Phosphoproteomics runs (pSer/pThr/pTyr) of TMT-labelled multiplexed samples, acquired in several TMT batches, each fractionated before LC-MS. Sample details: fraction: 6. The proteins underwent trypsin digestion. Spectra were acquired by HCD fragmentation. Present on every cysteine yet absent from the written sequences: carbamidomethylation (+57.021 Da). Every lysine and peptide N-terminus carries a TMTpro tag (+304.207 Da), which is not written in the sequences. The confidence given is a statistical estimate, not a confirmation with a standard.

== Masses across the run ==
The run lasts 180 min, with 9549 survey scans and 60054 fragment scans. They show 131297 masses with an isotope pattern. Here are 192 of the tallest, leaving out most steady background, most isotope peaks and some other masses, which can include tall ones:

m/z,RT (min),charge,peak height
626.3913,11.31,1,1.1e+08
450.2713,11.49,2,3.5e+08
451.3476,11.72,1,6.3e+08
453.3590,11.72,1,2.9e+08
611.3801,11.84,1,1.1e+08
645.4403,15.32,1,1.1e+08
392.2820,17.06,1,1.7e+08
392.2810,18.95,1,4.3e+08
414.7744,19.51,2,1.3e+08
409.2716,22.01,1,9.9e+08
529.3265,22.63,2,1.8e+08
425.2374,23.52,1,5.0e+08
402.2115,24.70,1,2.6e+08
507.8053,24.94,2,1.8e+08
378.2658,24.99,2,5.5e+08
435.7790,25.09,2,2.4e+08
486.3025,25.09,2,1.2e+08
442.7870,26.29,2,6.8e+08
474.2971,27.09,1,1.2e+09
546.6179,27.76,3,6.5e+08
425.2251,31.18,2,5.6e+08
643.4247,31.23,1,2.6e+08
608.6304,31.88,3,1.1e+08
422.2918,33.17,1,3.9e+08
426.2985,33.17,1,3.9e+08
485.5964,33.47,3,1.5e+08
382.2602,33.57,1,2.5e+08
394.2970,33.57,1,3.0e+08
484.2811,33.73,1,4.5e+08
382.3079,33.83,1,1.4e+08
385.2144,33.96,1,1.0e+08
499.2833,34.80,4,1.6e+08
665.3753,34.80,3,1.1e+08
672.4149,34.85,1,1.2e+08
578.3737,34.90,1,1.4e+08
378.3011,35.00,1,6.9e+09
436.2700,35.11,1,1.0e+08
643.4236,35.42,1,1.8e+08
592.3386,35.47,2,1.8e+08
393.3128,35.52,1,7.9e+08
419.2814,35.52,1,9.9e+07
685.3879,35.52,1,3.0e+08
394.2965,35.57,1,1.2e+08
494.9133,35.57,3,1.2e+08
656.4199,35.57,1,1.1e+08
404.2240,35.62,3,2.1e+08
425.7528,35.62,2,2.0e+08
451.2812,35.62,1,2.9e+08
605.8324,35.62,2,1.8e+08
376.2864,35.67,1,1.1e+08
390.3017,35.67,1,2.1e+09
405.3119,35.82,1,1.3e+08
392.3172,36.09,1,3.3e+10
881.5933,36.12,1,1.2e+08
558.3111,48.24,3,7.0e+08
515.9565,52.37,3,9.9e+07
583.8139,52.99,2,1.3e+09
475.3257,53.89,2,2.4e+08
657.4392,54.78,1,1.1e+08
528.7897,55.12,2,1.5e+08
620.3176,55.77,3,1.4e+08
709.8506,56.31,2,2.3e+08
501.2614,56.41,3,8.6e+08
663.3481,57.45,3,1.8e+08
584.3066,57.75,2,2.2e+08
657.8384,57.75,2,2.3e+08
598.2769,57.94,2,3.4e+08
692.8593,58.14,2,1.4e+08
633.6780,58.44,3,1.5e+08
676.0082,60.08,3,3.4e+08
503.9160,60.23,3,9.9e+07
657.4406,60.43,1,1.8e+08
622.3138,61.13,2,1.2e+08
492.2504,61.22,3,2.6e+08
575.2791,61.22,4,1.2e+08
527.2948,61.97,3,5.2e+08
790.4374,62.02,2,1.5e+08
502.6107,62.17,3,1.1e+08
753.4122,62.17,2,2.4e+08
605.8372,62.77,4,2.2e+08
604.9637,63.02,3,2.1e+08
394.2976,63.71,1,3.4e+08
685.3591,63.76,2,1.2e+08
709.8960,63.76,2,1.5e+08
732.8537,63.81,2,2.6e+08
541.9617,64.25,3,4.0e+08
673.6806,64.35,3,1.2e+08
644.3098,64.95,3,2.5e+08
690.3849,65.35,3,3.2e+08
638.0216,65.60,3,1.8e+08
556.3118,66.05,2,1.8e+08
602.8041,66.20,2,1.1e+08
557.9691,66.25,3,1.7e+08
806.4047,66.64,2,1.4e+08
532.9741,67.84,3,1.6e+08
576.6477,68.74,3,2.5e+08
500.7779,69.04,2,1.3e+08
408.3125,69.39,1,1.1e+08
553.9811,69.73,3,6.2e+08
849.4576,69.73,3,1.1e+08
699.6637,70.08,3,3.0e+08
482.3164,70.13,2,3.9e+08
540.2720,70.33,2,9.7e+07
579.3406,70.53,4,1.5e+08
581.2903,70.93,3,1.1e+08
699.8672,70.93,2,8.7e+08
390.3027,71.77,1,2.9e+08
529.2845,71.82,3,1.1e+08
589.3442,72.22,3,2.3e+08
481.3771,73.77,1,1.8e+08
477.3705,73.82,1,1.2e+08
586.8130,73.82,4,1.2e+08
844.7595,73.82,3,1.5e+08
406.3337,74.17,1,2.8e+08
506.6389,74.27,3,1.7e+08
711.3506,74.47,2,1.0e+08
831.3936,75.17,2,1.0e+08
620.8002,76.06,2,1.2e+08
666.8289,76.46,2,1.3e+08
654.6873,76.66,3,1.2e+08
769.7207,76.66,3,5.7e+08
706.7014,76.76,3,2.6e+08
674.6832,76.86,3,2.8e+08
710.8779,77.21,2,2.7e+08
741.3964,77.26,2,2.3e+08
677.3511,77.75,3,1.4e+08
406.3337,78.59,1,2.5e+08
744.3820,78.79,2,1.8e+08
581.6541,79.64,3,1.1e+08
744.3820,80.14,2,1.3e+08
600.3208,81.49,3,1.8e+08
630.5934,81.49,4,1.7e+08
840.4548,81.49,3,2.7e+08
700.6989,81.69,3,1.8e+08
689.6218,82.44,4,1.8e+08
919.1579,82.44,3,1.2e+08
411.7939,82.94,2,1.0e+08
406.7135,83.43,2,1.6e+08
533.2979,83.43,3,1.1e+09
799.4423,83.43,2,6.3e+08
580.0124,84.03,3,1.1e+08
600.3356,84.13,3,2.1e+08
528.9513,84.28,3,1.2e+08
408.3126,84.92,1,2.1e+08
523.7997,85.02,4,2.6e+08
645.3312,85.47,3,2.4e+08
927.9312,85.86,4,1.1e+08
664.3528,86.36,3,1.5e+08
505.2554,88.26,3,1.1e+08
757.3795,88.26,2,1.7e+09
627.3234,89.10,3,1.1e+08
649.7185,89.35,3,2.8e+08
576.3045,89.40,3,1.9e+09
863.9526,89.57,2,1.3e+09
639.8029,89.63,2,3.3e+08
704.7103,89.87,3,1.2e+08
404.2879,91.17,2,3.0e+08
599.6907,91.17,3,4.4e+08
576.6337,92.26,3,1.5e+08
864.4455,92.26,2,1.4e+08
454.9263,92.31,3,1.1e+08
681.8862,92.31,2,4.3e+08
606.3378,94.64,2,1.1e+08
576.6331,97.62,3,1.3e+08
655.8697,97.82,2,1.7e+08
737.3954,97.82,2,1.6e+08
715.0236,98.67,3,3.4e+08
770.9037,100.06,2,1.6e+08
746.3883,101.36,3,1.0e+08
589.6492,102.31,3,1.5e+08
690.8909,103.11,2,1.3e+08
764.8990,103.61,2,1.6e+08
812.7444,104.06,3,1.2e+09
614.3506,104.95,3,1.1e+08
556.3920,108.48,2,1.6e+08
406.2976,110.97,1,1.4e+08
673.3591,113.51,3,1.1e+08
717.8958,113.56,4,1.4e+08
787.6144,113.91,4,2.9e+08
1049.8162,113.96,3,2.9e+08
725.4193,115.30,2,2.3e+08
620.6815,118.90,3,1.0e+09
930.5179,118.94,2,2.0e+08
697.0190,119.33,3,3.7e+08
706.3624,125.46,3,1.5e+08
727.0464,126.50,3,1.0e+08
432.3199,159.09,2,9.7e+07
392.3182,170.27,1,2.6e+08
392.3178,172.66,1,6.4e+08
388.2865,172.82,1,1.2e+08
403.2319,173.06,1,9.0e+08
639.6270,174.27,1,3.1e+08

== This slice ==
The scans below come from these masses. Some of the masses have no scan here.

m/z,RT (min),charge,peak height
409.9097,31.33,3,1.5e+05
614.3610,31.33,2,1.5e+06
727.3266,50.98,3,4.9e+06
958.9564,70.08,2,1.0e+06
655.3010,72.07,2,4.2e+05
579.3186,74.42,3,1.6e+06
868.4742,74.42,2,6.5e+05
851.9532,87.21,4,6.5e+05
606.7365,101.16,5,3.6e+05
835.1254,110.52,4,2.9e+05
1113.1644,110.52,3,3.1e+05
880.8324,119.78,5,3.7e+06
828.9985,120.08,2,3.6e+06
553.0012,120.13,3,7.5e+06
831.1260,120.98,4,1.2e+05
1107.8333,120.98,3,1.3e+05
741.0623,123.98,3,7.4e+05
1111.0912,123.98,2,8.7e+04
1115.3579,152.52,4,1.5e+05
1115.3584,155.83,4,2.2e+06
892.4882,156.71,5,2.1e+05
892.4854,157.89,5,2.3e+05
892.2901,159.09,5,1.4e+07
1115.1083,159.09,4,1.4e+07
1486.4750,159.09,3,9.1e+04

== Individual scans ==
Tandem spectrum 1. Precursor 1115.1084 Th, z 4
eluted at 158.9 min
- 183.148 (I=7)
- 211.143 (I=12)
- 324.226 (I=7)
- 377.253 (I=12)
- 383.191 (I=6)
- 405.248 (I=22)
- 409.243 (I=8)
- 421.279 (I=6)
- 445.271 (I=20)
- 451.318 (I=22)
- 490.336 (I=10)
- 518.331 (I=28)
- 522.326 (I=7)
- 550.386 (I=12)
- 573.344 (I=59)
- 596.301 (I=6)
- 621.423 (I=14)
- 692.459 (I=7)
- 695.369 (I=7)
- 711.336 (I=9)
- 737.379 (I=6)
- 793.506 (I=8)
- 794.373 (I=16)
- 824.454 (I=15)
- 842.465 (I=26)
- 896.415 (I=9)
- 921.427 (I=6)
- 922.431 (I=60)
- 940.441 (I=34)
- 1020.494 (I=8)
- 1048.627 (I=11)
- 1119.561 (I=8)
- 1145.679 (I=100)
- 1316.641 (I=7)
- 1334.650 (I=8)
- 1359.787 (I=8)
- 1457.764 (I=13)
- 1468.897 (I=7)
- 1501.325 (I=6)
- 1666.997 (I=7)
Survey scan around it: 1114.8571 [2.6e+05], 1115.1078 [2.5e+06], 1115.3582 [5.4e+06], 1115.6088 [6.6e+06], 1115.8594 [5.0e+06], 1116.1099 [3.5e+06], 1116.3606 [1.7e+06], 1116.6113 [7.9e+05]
Peak identities:
mz,ion
183.15,internal PL-CO
211.14,internal PL
324.23,internal PLL
383.19,internal PPST
405.25,internal PPPL
409.24,internal PTPL
421.28,internal PPLL
445.27,b(2)-H3PO4
451.32,y(1)
518.33,internal PPPLL
522.33,internal PTPLL
550.39,y(2)
573.34,y(9)(2+)
621.42,y(3)
692.46,y(4)
711.34,b(4)
793.51,y(5)
794.37,b(5)-H2O
842.47,b(6)-H3PO4
922.43,b(6)-H2O
940.44,b(6)
1048.63,y(8)
1145.68,y(9)
1359.79,b(11)-H3PO4
1457.76,b(11)
1468.90,y(12)
1667.00,y(14)
Candidate peptides:
#1 AS(+79.97)PATQPPPLLPPSTPGPDATVVGSAPTPLLPPSATAAVK (0.90)

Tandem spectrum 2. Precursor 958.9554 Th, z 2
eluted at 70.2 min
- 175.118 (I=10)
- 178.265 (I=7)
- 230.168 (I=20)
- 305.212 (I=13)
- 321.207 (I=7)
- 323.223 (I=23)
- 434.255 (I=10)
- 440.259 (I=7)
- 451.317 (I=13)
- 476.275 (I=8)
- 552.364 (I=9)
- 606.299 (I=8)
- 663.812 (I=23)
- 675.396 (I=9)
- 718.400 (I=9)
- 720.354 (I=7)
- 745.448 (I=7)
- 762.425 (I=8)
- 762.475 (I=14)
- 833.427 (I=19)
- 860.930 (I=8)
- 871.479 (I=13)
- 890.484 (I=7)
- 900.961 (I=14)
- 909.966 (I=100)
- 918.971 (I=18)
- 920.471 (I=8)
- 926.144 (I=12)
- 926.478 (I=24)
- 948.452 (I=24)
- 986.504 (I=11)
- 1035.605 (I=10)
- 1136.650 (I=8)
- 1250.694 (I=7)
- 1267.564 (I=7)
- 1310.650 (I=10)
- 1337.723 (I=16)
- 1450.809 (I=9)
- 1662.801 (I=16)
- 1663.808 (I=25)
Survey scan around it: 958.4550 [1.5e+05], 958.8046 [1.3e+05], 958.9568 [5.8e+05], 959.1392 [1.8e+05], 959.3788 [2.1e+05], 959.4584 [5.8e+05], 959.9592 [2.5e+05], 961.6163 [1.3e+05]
Peak identities:
mz,ion
305.21,whole tag
451.32,y(1)
476.28,b(2)
552.36,y(2)
718.40,b(4)
833.43,b(5)
871.48,y(5)-H3PO4
909.97,prec-H3PO4(2+)
948.45,b(6)
986.50,y(6)-H3PO4
1267.56,b(9)-H3PO4
Candidate peptides:
#1 GNLEDDSYS(+79.97)TK (0.65)
#2 GNLEDDS(+79.97)YSTK (0.30)

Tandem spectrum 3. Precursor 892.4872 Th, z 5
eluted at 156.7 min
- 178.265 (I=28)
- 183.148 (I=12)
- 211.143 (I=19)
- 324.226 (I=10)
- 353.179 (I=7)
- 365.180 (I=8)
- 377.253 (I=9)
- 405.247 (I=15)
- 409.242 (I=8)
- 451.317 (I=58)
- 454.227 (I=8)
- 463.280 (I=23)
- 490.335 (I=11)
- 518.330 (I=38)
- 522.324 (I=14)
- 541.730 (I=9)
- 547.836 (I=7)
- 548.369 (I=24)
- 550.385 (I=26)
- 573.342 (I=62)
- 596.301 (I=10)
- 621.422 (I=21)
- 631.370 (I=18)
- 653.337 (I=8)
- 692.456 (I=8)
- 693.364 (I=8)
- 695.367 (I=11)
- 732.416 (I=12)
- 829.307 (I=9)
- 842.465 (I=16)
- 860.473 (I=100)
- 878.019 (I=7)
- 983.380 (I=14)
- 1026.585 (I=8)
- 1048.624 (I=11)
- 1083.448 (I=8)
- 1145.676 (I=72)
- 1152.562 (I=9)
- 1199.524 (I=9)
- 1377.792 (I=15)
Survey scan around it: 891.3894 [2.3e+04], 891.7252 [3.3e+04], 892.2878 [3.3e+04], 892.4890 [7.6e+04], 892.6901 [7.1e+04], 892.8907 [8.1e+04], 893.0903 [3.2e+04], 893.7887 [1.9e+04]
Peak identities:
mz,ion
183.15,internal PL-CO
211.14,internal PL
324.23,internal PLL
353.18,internal PPSA
405.25,internal PPPL
409.24,internal PTPL
451.32,y(1)
454.23,internal PPSAT
463.28,b(2)
518.33,internal PPPLL
522.32,internal PTPLL
550.39,y(2)
573.34,y(9)(2+)
621.42,y(3)
631.37,b(4)
692.46,y(4)
732.42,b(5)
842.47,b(6)-H2O
860.47,b(6)
1048.62,y(8)
1145.68,y(9)
1377.79,b(11)
Candidate peptides:
#1 ASPATQPPPLLPPST(+79.97)PGPDATVVGSAPTPLLPPSATAAVK with an M+1 precursor (0.30)
#2 ASPATQPPPLLPPSTPGPDATVVGSAPT(+79.97)PLLPPSATAAVK with an M+1 precursor (0.25)
#3 ASPATQPPPLLPPS(+79.97)TPGPDATVVGSAPTPLLPPSATAAVK with an M+1 precursor (0.15)
#4 ASPATQPPPLLPPSTPGPDATVVGS(+79.97)APTPLLPPSATAAVK with an M+1 precursor (0.15)
#5 none of these (0.15)

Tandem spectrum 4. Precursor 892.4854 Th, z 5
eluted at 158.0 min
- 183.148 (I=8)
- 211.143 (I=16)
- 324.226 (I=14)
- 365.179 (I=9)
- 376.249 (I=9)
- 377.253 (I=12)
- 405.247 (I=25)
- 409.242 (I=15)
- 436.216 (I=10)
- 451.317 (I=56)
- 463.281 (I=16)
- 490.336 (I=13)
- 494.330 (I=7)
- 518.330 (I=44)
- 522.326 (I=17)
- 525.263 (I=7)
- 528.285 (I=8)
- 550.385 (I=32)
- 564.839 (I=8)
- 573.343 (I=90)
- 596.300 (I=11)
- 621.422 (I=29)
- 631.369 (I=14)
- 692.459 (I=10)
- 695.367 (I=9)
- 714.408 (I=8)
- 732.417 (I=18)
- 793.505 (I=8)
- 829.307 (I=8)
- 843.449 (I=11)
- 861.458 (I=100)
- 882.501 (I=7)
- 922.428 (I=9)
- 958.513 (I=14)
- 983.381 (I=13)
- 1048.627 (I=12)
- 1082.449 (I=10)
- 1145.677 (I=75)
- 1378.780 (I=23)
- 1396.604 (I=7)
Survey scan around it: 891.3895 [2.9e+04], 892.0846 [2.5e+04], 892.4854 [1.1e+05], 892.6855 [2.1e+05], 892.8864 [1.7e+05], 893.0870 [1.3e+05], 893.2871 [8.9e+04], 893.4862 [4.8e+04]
Relative to scan 1, the neutral mass is about 0.99 Da heavier. Shared peaks include that scan's y(1), y(2), y(3), y(4), y(5), y(8), y(9) and y(9)(2+).
Peak identities:
mz,ion
183.15,internal PL-CO
211.14,internal PL
324.23,internal PLL
376.25,b(1)
405.25,internal PPPL
409.24,internal PTPL
451.32,y(1)
463.28,b(2)
518.33,internal PPPLL
522.33,internal PTPLL
525.26,internal PPSATA
550.39,y(2)
573.34,y(9)(2+)
621.42,y(3)
631.37,b(4)
692.46,y(4)
714.41,b(5)-H2O
732.42,b(5)
793.51,y(5)
843.45,b(6)-H2O
861.46,b(6)
958.51,b(7)
1048.63,y(8)
1145.68,y(9)
1378.78,b(11)
Candidate peptides:
#1 ASPATQ(+0.98)PPPLLPPS(+79.97)TPGPDATVVGSAPTPLLPPSATAAVK (0.90)

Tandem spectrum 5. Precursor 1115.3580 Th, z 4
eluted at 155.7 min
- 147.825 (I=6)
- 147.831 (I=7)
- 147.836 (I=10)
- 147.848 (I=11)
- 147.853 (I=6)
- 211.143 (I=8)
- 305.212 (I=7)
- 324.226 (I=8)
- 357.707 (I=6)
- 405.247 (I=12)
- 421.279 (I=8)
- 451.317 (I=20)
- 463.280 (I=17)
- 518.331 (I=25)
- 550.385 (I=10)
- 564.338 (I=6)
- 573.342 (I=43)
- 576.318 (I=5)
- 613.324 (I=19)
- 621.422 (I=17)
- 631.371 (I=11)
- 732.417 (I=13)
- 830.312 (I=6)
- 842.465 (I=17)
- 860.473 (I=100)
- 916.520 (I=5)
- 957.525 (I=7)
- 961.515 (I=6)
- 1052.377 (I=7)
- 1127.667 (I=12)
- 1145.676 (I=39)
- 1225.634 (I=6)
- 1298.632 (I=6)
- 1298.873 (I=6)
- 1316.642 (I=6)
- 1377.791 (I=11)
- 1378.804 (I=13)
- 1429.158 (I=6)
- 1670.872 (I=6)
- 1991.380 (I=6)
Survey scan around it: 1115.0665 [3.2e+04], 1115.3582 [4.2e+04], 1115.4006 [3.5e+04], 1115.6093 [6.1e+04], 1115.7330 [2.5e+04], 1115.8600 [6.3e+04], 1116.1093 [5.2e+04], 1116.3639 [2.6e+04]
Peak identities:
mz,ion
211.14,internal PL
305.21,whole tag
324.23,internal PLL
405.25,internal PPPL
421.28,internal PPLL
451.32,y(1)
463.28,b(2)
518.33,internal PPPLL
550.39,y(2)
564.34,y(9)-H3PO4(2+)
613.32,y(9)(2+)
621.42,y(3)
631.37,b(4)
732.42,b(5)
842.47,b(6)-H2O
860.47,b(6)
957.53,b(7)
1127.67,y(9)-H3PO4
1225.63,y(9)
1377.79,b(11)
1378.80,b(11) isotope
Candidate peptides:
#1 ASPATQPPPLLPPSTPGPDATVVGSAPTPLLPPSAT(+79.97)AAVK with an M+1 precursor (0.25)
#2 ASPATQPPPLLPPSTPGPDATVVGSAPTPLLPPS(+79.97)ATAAVK with an M+1 precursor (0.20)
#3 ASPATQPPPLLPPST(+79.97)PGPDATVVGSAPTPLLPPSATAAVK with an M+1 precursor (0.15)
#4 ASPATQPPPLLPPSTPGPDATVVGSAPT(+79.97)PLLPPSATAAVK with an M+1 precursor (0.15)
#5 none of these (0.25)

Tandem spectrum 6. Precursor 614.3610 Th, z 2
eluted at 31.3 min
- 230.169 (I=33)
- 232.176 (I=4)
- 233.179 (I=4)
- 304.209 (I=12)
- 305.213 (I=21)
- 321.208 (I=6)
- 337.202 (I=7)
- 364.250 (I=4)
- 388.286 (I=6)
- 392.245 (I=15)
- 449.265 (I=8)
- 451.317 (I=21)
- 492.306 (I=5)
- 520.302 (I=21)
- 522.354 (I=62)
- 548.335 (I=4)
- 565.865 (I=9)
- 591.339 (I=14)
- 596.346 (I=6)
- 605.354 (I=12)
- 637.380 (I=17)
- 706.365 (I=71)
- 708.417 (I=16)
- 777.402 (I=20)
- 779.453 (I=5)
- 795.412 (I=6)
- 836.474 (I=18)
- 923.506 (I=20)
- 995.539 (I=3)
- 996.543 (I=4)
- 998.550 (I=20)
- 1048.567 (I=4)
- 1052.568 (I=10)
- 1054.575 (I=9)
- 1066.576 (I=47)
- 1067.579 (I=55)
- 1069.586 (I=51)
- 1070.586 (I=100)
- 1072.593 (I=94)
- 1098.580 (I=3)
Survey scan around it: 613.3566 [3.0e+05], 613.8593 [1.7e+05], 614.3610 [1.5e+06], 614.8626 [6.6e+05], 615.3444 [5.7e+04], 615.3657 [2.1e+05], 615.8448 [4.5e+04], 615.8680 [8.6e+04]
Peak identities:
mz,ion
305.21,whole tag
364.25,a(1)
392.25,b(1)
449.27,b(2)
451.32,y(1)
492.31,a(3)
520.30,b(3)
522.35,y(2)
591.34,b(4)
605.35,prec-H2O(2+)
637.38,y(3)
706.37,b(5)
708.42,y(4)
777.40,b(6)
779.45,y(5)
836.47,y(6)
Candidate peptides:
#1 SGAADAK (0.99)

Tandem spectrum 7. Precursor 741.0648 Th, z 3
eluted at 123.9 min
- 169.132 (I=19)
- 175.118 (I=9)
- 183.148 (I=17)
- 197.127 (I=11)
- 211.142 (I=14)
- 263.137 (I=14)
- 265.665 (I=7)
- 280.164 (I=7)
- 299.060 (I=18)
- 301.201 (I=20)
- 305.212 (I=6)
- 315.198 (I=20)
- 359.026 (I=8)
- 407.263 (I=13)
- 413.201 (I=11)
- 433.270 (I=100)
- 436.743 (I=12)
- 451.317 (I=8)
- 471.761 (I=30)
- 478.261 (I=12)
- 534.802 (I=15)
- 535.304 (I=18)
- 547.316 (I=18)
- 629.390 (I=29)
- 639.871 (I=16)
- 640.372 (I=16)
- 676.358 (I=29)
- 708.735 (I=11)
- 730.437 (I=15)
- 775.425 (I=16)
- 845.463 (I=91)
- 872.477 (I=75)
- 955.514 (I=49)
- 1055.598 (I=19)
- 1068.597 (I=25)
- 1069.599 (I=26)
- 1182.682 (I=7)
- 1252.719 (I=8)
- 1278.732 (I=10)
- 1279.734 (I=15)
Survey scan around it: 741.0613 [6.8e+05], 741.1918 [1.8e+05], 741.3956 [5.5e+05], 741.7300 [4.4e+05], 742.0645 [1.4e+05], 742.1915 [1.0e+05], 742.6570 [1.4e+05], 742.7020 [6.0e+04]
Peak identities:
mz,ion
169.13,internal PV-CO
175.12,y(1)
183.15,internal PL-CO
197.13,internal PV
211.14,internal PL
305.21,whole tag
413.20,internal PVTD
433.27,b(1)
436.74,y(8)(2+)
478.26,y(9)-H3PO4(2+)
534.80,y(10)-H3PO4(2+)
535.30,y(10)-H3PO4(2+) isotope
547.32,y(5)
629.39,b(3)
639.87,y(12)-H3PO4(2+)
640.37,y(12)-H3PO4(2+) isotope
676.36,y(6)
730.44,b(4)
775.43,y(7)
845.46,b(5)
872.48,y(8)
955.51,y(9)-H3PO4
1055.60,b(7)
1068.60,y(10)-H3PO4
1069.60,y(10)-H3PO4 isotope
1278.73,y(12)-H3PO4
1279.73,y(12)-H3PO4 isotope
Candidate peptides:
#1 QPVTDPLLT(+79.97)PVETASIR (0.99)

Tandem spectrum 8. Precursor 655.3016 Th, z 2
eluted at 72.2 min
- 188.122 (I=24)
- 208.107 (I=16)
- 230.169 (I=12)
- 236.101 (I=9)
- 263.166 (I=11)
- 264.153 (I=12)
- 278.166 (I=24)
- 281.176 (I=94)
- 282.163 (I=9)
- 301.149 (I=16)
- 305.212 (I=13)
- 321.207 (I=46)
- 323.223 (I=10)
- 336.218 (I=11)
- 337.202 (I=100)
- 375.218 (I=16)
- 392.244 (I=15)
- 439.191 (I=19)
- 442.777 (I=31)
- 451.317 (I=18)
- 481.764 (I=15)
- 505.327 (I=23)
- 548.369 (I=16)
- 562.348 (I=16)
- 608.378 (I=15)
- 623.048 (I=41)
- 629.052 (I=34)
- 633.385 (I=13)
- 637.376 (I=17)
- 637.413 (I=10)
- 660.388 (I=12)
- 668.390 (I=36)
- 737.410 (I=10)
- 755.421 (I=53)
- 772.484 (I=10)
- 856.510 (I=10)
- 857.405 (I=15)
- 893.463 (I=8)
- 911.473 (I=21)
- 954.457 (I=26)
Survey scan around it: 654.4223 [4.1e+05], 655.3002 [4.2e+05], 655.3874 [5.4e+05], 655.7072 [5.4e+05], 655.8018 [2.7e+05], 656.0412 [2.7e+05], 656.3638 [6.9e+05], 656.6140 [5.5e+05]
Peak identities:
mz,ion
301.15,y(4)
305.21,whole tag
392.24,b(1)
505.33,b(2)
668.39,b(3)
737.41,b(4)-H2O
755.42,b(4)
911.47,b(6)-H3PO4
Candidate peptides:
#1 SLYSSS(+79.97)PGGA (0.90)
#2 SLYSS(+79.97)SPGGA (0.10)

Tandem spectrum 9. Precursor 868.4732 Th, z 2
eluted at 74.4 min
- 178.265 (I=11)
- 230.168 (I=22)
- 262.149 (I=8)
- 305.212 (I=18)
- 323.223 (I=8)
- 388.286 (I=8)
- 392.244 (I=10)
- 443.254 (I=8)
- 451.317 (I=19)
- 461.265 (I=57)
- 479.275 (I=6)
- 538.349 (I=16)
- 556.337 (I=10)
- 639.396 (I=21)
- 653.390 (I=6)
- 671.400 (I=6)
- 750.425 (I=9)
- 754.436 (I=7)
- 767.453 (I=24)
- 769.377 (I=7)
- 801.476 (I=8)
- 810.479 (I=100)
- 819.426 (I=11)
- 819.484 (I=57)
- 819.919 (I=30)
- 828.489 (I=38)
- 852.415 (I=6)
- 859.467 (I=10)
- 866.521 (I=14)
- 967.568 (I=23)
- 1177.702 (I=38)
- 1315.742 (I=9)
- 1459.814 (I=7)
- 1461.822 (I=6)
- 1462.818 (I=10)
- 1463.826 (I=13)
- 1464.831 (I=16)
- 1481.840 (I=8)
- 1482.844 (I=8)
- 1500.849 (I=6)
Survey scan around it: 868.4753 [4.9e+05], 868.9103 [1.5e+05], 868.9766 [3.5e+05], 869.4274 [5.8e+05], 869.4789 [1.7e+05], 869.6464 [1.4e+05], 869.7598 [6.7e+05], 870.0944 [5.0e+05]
Peak identities:
mz,ion
305.21,whole tag
392.24,b(1)
451.32,y(1)
461.27,b(2)-H3PO4
538.35,y(2)
639.40,y(3)
671.40,b(4)-H3PO4
750.43,y(4)-NH3
767.45,y(4)
769.38,b(4)
819.48,prec-H3PO4(2+)
852.42,b(5)-H2O
859.47,prec-H2O(2+)
866.52,y(5)
967.57,y(6)
1177.70,y(8)
Candidate peptides:
#1 SS(+79.97)PITVQTSK (0.98)

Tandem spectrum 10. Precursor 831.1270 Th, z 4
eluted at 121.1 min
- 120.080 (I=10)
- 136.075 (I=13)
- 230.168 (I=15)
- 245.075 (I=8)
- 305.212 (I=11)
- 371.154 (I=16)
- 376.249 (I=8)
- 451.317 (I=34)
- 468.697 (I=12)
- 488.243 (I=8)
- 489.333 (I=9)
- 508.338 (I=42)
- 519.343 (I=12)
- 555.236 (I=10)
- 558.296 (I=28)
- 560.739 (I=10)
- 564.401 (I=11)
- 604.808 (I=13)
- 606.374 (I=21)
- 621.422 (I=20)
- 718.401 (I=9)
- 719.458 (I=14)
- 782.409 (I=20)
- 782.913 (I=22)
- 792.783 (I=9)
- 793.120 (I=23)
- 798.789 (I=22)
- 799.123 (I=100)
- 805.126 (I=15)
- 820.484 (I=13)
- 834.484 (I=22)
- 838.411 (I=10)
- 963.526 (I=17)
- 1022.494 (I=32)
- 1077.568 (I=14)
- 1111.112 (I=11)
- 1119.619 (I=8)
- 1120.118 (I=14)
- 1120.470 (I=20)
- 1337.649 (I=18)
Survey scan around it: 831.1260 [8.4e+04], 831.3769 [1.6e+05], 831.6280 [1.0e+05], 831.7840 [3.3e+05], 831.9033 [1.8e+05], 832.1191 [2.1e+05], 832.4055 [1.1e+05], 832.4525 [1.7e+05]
Peak identities:
mz,ion
120.08,immonium F
136.08,immonium Y
305.21,whole tag
371.15,internal PTGD
468.70,y(9)(2+)
519.34,b(2)
555.24,internal PSPTGD
558.30,y(6)
560.74,y(11)(2+)
606.37,b(3)
719.46,b(4)
834.48,b(5)
838.41,y(9)-H3PO4
963.53,b(6)
1022.49,y(11)-H3PO4
1077.57,b(7)
1120.47,y(11)
1337.65,b(9)
Candidate peptides:
#1 TISIDENMEPSPTGDFYPSPNS(+79.97)PAAGSR (0.85)
#2 none of these (0.15)

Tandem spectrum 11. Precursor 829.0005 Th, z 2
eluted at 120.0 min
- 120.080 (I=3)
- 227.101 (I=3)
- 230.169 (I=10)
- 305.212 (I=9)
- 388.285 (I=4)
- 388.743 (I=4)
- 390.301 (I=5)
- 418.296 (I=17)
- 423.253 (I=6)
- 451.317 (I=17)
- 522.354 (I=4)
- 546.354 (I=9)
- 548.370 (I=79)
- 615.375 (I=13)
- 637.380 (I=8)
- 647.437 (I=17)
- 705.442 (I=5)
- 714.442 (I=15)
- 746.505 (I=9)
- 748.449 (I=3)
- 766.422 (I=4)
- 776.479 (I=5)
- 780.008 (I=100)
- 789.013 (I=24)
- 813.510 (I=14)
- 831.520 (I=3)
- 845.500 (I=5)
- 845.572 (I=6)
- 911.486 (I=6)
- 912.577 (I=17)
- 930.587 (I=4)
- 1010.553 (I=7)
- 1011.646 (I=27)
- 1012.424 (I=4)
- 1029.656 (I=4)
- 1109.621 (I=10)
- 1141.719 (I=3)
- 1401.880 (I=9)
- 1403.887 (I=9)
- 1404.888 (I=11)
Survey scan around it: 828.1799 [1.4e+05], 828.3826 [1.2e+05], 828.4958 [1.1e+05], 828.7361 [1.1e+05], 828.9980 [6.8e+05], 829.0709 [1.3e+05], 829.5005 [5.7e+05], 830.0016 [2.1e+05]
Peak identities:
mz,ion
305.21,whole tag
390.30,a(1)
418.30,b(1)
451.32,y(1)
546.35,b(2)
548.37,y(2)
615.38,b(3)-H3PO4
647.44,y(3)
714.44,b(4)-H3PO4
746.51,y(4)
780.01,prec-H3PO4(2+)
813.51,b(5)-H3PO4
845.57,y(5)
911.49,b(5)
912.58,b(6)-H3PO4
1010.55,b(6)
1011.65,b(7)-H3PO4
1109.62,b(7)
1141.72,y(8)-H3PO4
Candidate peptides:
#1 LQS(+79.97)VVVVPK (0.99)

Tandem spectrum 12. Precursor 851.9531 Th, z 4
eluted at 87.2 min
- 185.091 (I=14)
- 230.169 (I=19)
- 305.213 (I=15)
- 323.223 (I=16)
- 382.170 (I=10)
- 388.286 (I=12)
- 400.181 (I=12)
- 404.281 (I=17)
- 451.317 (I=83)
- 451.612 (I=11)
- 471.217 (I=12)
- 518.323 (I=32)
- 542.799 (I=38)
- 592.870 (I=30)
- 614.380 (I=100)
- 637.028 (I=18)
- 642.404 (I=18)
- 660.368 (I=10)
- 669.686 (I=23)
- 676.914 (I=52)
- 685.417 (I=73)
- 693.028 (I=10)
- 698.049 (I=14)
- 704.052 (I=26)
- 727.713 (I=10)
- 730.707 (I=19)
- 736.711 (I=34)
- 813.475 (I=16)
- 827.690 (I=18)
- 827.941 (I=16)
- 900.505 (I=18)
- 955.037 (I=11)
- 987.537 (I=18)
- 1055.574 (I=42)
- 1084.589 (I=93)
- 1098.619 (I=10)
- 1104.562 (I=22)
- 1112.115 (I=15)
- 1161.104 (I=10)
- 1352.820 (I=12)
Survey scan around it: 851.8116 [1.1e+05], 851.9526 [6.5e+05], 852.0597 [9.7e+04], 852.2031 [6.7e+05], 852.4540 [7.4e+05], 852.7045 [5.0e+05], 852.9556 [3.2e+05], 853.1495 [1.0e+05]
Peak identities:
mz,ion
185.09,internal PS
305.21,whole tag
400.18,internal PSSQ
404.28,b(1)
451.32,y(1)
471.22,internal PSSQA
518.32,b(2)
542.80,y(7)(2+)
592.87,b(5)(2+)
614.38,y(2)
642.40,b(6)(2+)
669.69,b(13)(3+)
676.91,b(7)-H3PO4(2+)
685.42,y(3)
736.71,b(15)(3+)
813.48,y(4)
900.51,y(5)
955.04,b(13)-H3PO4(2+)
987.54,y(6)
1055.57,b(15)-H3PO4(2+)
1084.59,y(7)
1104.56,b(15)(2+)
1112.12,b(16)-H3PO4(2+)
1161.10,b(16)(2+)
1352.82,b(7)-H3PO4
Candidate peptides:
#1 VNPHKVS(+79.97)PASSVDSNIPSSQAYK (0.95)

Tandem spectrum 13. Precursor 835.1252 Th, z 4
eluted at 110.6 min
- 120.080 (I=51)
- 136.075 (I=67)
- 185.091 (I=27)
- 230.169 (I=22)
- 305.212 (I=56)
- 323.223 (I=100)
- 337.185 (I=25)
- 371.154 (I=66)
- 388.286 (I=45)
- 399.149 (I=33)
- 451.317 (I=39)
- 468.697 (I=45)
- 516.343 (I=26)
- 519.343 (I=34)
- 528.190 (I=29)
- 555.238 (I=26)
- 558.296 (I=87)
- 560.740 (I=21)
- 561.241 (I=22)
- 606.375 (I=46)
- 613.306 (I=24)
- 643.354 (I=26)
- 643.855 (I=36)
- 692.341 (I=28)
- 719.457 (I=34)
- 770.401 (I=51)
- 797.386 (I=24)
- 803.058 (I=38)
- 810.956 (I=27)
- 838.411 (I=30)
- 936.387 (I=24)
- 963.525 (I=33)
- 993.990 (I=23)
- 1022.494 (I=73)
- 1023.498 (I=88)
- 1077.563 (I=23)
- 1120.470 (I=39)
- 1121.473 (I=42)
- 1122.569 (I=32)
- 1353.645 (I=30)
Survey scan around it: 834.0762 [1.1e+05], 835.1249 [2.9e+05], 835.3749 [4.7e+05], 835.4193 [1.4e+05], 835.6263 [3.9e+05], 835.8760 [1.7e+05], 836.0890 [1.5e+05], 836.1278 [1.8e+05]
Compared with scan 10, this peptide measures about 15.99 Da heavier. The peaks in common include scan 10's b(3), b(4), b(6), b(7), y(6), y(9)(2+), y(11) and y(11)(2+). Shifted by that mass: scan 10's b(9) to 1353.65.
Peak identities:
mz,ion
120.08,immonium F
136.08,immonium Y
305.21,whole tag
371.15,internal PTGD
468.70,y(9)(2+)
519.34,b(2)
555.24,internal PSPTGD
558.30,y(6)
560.74,y(11)(2+)
561.24,y(11)(2+) isotope
606.38,b(3)
719.46,b(4)
838.41,y(9)-H3PO4
936.39,y(9)
963.53,b(6)
1022.49,y(11)-H3PO4
1023.50,y(11)-H3PO4 isotope
1077.56,b(7)
1120.47,y(11)
1121.47,y(11) isotope
1353.65,b(9)
Candidate peptides:
#1 TISIDENM(+15.99)EPSPTGDFYPSPNS(+79.97)PAAGSR (0.90)

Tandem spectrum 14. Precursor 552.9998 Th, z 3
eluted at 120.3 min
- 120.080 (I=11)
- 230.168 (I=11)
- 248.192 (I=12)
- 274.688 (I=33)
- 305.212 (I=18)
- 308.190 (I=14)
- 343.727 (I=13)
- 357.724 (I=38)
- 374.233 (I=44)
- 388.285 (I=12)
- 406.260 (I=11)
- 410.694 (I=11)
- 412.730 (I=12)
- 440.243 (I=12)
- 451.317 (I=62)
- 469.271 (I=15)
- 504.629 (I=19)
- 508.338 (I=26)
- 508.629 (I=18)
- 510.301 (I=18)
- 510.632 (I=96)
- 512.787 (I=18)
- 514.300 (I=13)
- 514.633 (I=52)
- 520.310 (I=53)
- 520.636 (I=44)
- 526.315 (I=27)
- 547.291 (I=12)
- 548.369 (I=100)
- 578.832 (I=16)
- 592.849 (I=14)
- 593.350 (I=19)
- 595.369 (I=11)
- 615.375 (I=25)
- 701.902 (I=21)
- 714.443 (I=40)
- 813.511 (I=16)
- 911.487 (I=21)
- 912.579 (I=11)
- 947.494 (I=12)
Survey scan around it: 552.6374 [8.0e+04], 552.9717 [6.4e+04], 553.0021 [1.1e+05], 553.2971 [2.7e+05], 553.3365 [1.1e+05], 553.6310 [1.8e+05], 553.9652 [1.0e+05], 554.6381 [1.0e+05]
Same neutral mass as scan 11, in a different charge state and at about the same time. The peaks in common include that scan's b(5), y(1) and y(2).
Peak identities:
mz,ion
274.69,y(2)(2+)
305.21,whole tag
451.32,y(1)
548.37,y(2)
615.38,b(3)-H3PO4
714.44,b(4)-H3PO4
813.51,b(5)-H3PO4
911.49,b(5)
912.58,b(6)-H3PO4
Candidate peptides:
#1 LQS(+79.97)VVVVPK (0.90)

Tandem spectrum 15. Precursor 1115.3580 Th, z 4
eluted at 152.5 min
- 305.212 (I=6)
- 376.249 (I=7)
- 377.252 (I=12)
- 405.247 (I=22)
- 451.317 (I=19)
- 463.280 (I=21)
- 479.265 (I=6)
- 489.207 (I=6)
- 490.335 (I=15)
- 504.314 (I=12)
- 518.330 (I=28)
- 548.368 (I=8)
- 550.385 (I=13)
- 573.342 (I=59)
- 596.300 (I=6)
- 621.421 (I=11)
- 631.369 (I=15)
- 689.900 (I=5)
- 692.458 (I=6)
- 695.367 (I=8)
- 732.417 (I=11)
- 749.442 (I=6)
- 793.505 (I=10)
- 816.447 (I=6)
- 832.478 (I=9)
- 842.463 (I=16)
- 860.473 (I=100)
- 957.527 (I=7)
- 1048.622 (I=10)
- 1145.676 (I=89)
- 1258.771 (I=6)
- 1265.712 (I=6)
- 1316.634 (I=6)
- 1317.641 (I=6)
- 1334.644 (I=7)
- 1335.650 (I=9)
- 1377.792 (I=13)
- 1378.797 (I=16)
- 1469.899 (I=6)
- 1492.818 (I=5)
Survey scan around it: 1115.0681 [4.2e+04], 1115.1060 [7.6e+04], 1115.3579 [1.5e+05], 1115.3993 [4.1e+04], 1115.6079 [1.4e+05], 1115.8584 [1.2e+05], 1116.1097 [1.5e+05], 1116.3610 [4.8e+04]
Peak identities:
mz,ion
305.21,whole tag
376.25,b(1)
405.25,internal PPPL
451.32,y(1)
463.28,b(2)
489.21,internal PT(+79.97)PL
518.33,internal PPPLL
550.39,y(2)
573.34,y(9)(2+)
621.42,y(3)
631.37,b(4)
692.46,y(4)
732.42,b(5)
793.51,y(5)
816.45,y(13)-H2O(2+)
832.48,a(6)
842.46,b(6)-H2O
860.47,b(6)
957.53,b(7)
1048.62,y(8)
1145.68,y(9)
1258.77,y(10)
1377.79,b(11)
1378.80,b(11) isotope
Candidate peptides:
#1 ASPATQPPPLLPPSTPGPDATVVGSAPT(+79.97)PLLPPSATAAVK with an M+1 precursor (0.30)
#2 ASPATQPPPLLPPST(+79.97)PGPDATVVGSAPTPLLPPSATAAVK with an M+1 precursor (0.25)
#3 ASPATQPPPLLPPSTPGPDATVVGS(+79.97)APTPLLPPSATAAVK with an M+1 precursor (0.15)
#4 ASPATQPPPLLPPS(+79.97)TPGPDATVVGSAPTPLLPPSATAAVK with an M+1 precursor (0.10)
#5 none of these (0.20)

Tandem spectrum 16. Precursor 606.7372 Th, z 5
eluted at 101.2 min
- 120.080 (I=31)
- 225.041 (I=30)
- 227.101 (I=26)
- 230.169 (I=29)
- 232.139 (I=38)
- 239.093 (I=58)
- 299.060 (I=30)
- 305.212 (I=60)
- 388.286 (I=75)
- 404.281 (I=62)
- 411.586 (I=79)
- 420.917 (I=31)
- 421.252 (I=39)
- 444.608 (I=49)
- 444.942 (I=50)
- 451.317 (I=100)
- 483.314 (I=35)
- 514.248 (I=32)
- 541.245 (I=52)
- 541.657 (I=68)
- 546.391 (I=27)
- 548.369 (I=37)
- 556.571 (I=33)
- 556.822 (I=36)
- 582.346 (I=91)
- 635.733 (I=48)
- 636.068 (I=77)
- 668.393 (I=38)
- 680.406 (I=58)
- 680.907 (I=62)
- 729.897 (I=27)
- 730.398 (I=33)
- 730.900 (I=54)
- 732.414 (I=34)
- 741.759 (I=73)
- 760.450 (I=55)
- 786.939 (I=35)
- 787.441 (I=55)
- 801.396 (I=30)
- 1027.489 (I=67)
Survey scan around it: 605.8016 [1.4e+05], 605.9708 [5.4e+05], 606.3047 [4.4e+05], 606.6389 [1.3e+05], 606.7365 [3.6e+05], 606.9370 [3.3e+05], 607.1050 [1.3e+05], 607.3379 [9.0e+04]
Peak identities:
mz,ion
120.08,immonium F
232.14,y(2)
305.21,whole tag
483.31,b(3)(2+)
514.25,y(9)(2+)
541.25,y(5)
582.35,b(5)-H3PO4(2+)
668.39,b(9)(3+)
680.41,b(7)-H3PO4(2+)
680.91,b(7)-H3PO4(2+) isotope
730.40,y(10)(2+)
730.90,y(10)(2+) isotope
786.94,y(11)(2+)
787.44,y(11)(2+) isotope
801.40,y(7)
1027.49,y(9)
Candidate peptides:
#1 KLDES(+79.97)PVLKPEFIGHDGR (0.85)
#2 none of these (0.15)

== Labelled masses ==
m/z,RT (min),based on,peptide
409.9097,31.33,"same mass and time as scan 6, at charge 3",SGAADAK
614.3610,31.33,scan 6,SGAADAK
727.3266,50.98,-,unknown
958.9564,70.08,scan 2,GNLEDDSYS(+79.97)TK (site uncertain)
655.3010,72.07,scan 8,SLYSSS(+79.97)PGGA (site uncertain)
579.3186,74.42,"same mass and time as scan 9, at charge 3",SS(+79.97)PITVQTSK
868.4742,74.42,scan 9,SS(+79.97)PITVQTSK
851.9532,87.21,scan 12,VNPHKVS(+79.97)PASSVDSNIPSSQAYK
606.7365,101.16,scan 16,KLDES(+79.97)PVLKPEFIGHDGR
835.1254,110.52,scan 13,TISIDENM(+15.99)EPSPTGDFYPSPNS(+79.97)PAAGSR
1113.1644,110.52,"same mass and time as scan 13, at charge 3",TISIDENM(+15.99)EPSPTGDFYPSPNS(+79.97)PAAGSR
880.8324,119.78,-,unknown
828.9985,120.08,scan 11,LQS(+79.97)VVVVPK
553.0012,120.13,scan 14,LQS(+79.97)VVVVPK
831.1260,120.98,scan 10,TISIDENMEPSPTGDFYPSPNS(+79.97)PAAGSR
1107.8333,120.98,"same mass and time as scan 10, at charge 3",TISIDENMEPSPTGDFYPSPNS(+79.97)PAAGSR
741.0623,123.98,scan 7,QPVTDPLLT(+79.97)PVETASIR
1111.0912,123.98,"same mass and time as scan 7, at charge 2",QPVTDPLLT(+79.97)PVETASIR
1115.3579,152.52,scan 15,ASPATQPPPLLPPSTPGPDATVVGSAPT(+79.97)PLLPPSATAAVK with an M+1 precursor (site uncertain)
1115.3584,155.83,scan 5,ASPATQPPPLLPPSTPGPDATVVGSAPTPLLPPSAT(+79.97)AAVK with an M+1 precursor (only a guess)
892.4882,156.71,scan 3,ASPATQPPPLLPPST(+79.97)PGPDATVVGSAPTPLLPPSATAAVK with an M+1 precursor (site uncertain)
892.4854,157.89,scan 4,ASPATQ(+0.98)PPPLLPPS(+79.97)TPGPDATVVGSAPTPLLPPSATAAVK
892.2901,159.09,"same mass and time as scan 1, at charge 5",AS(+79.97)PATQPPPLLPPSTPGPDATVVGSAPTPLLPPSATAAVK
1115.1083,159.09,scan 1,AS(+79.97)PATQPPPLLPPSTPGPDATVVGSAPTPLLPPSATAAVK
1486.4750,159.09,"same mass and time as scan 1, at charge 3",AS(+79.97)PATQPPPLLPPSTPGPDATVVGSAPTPLLPPSATAAVK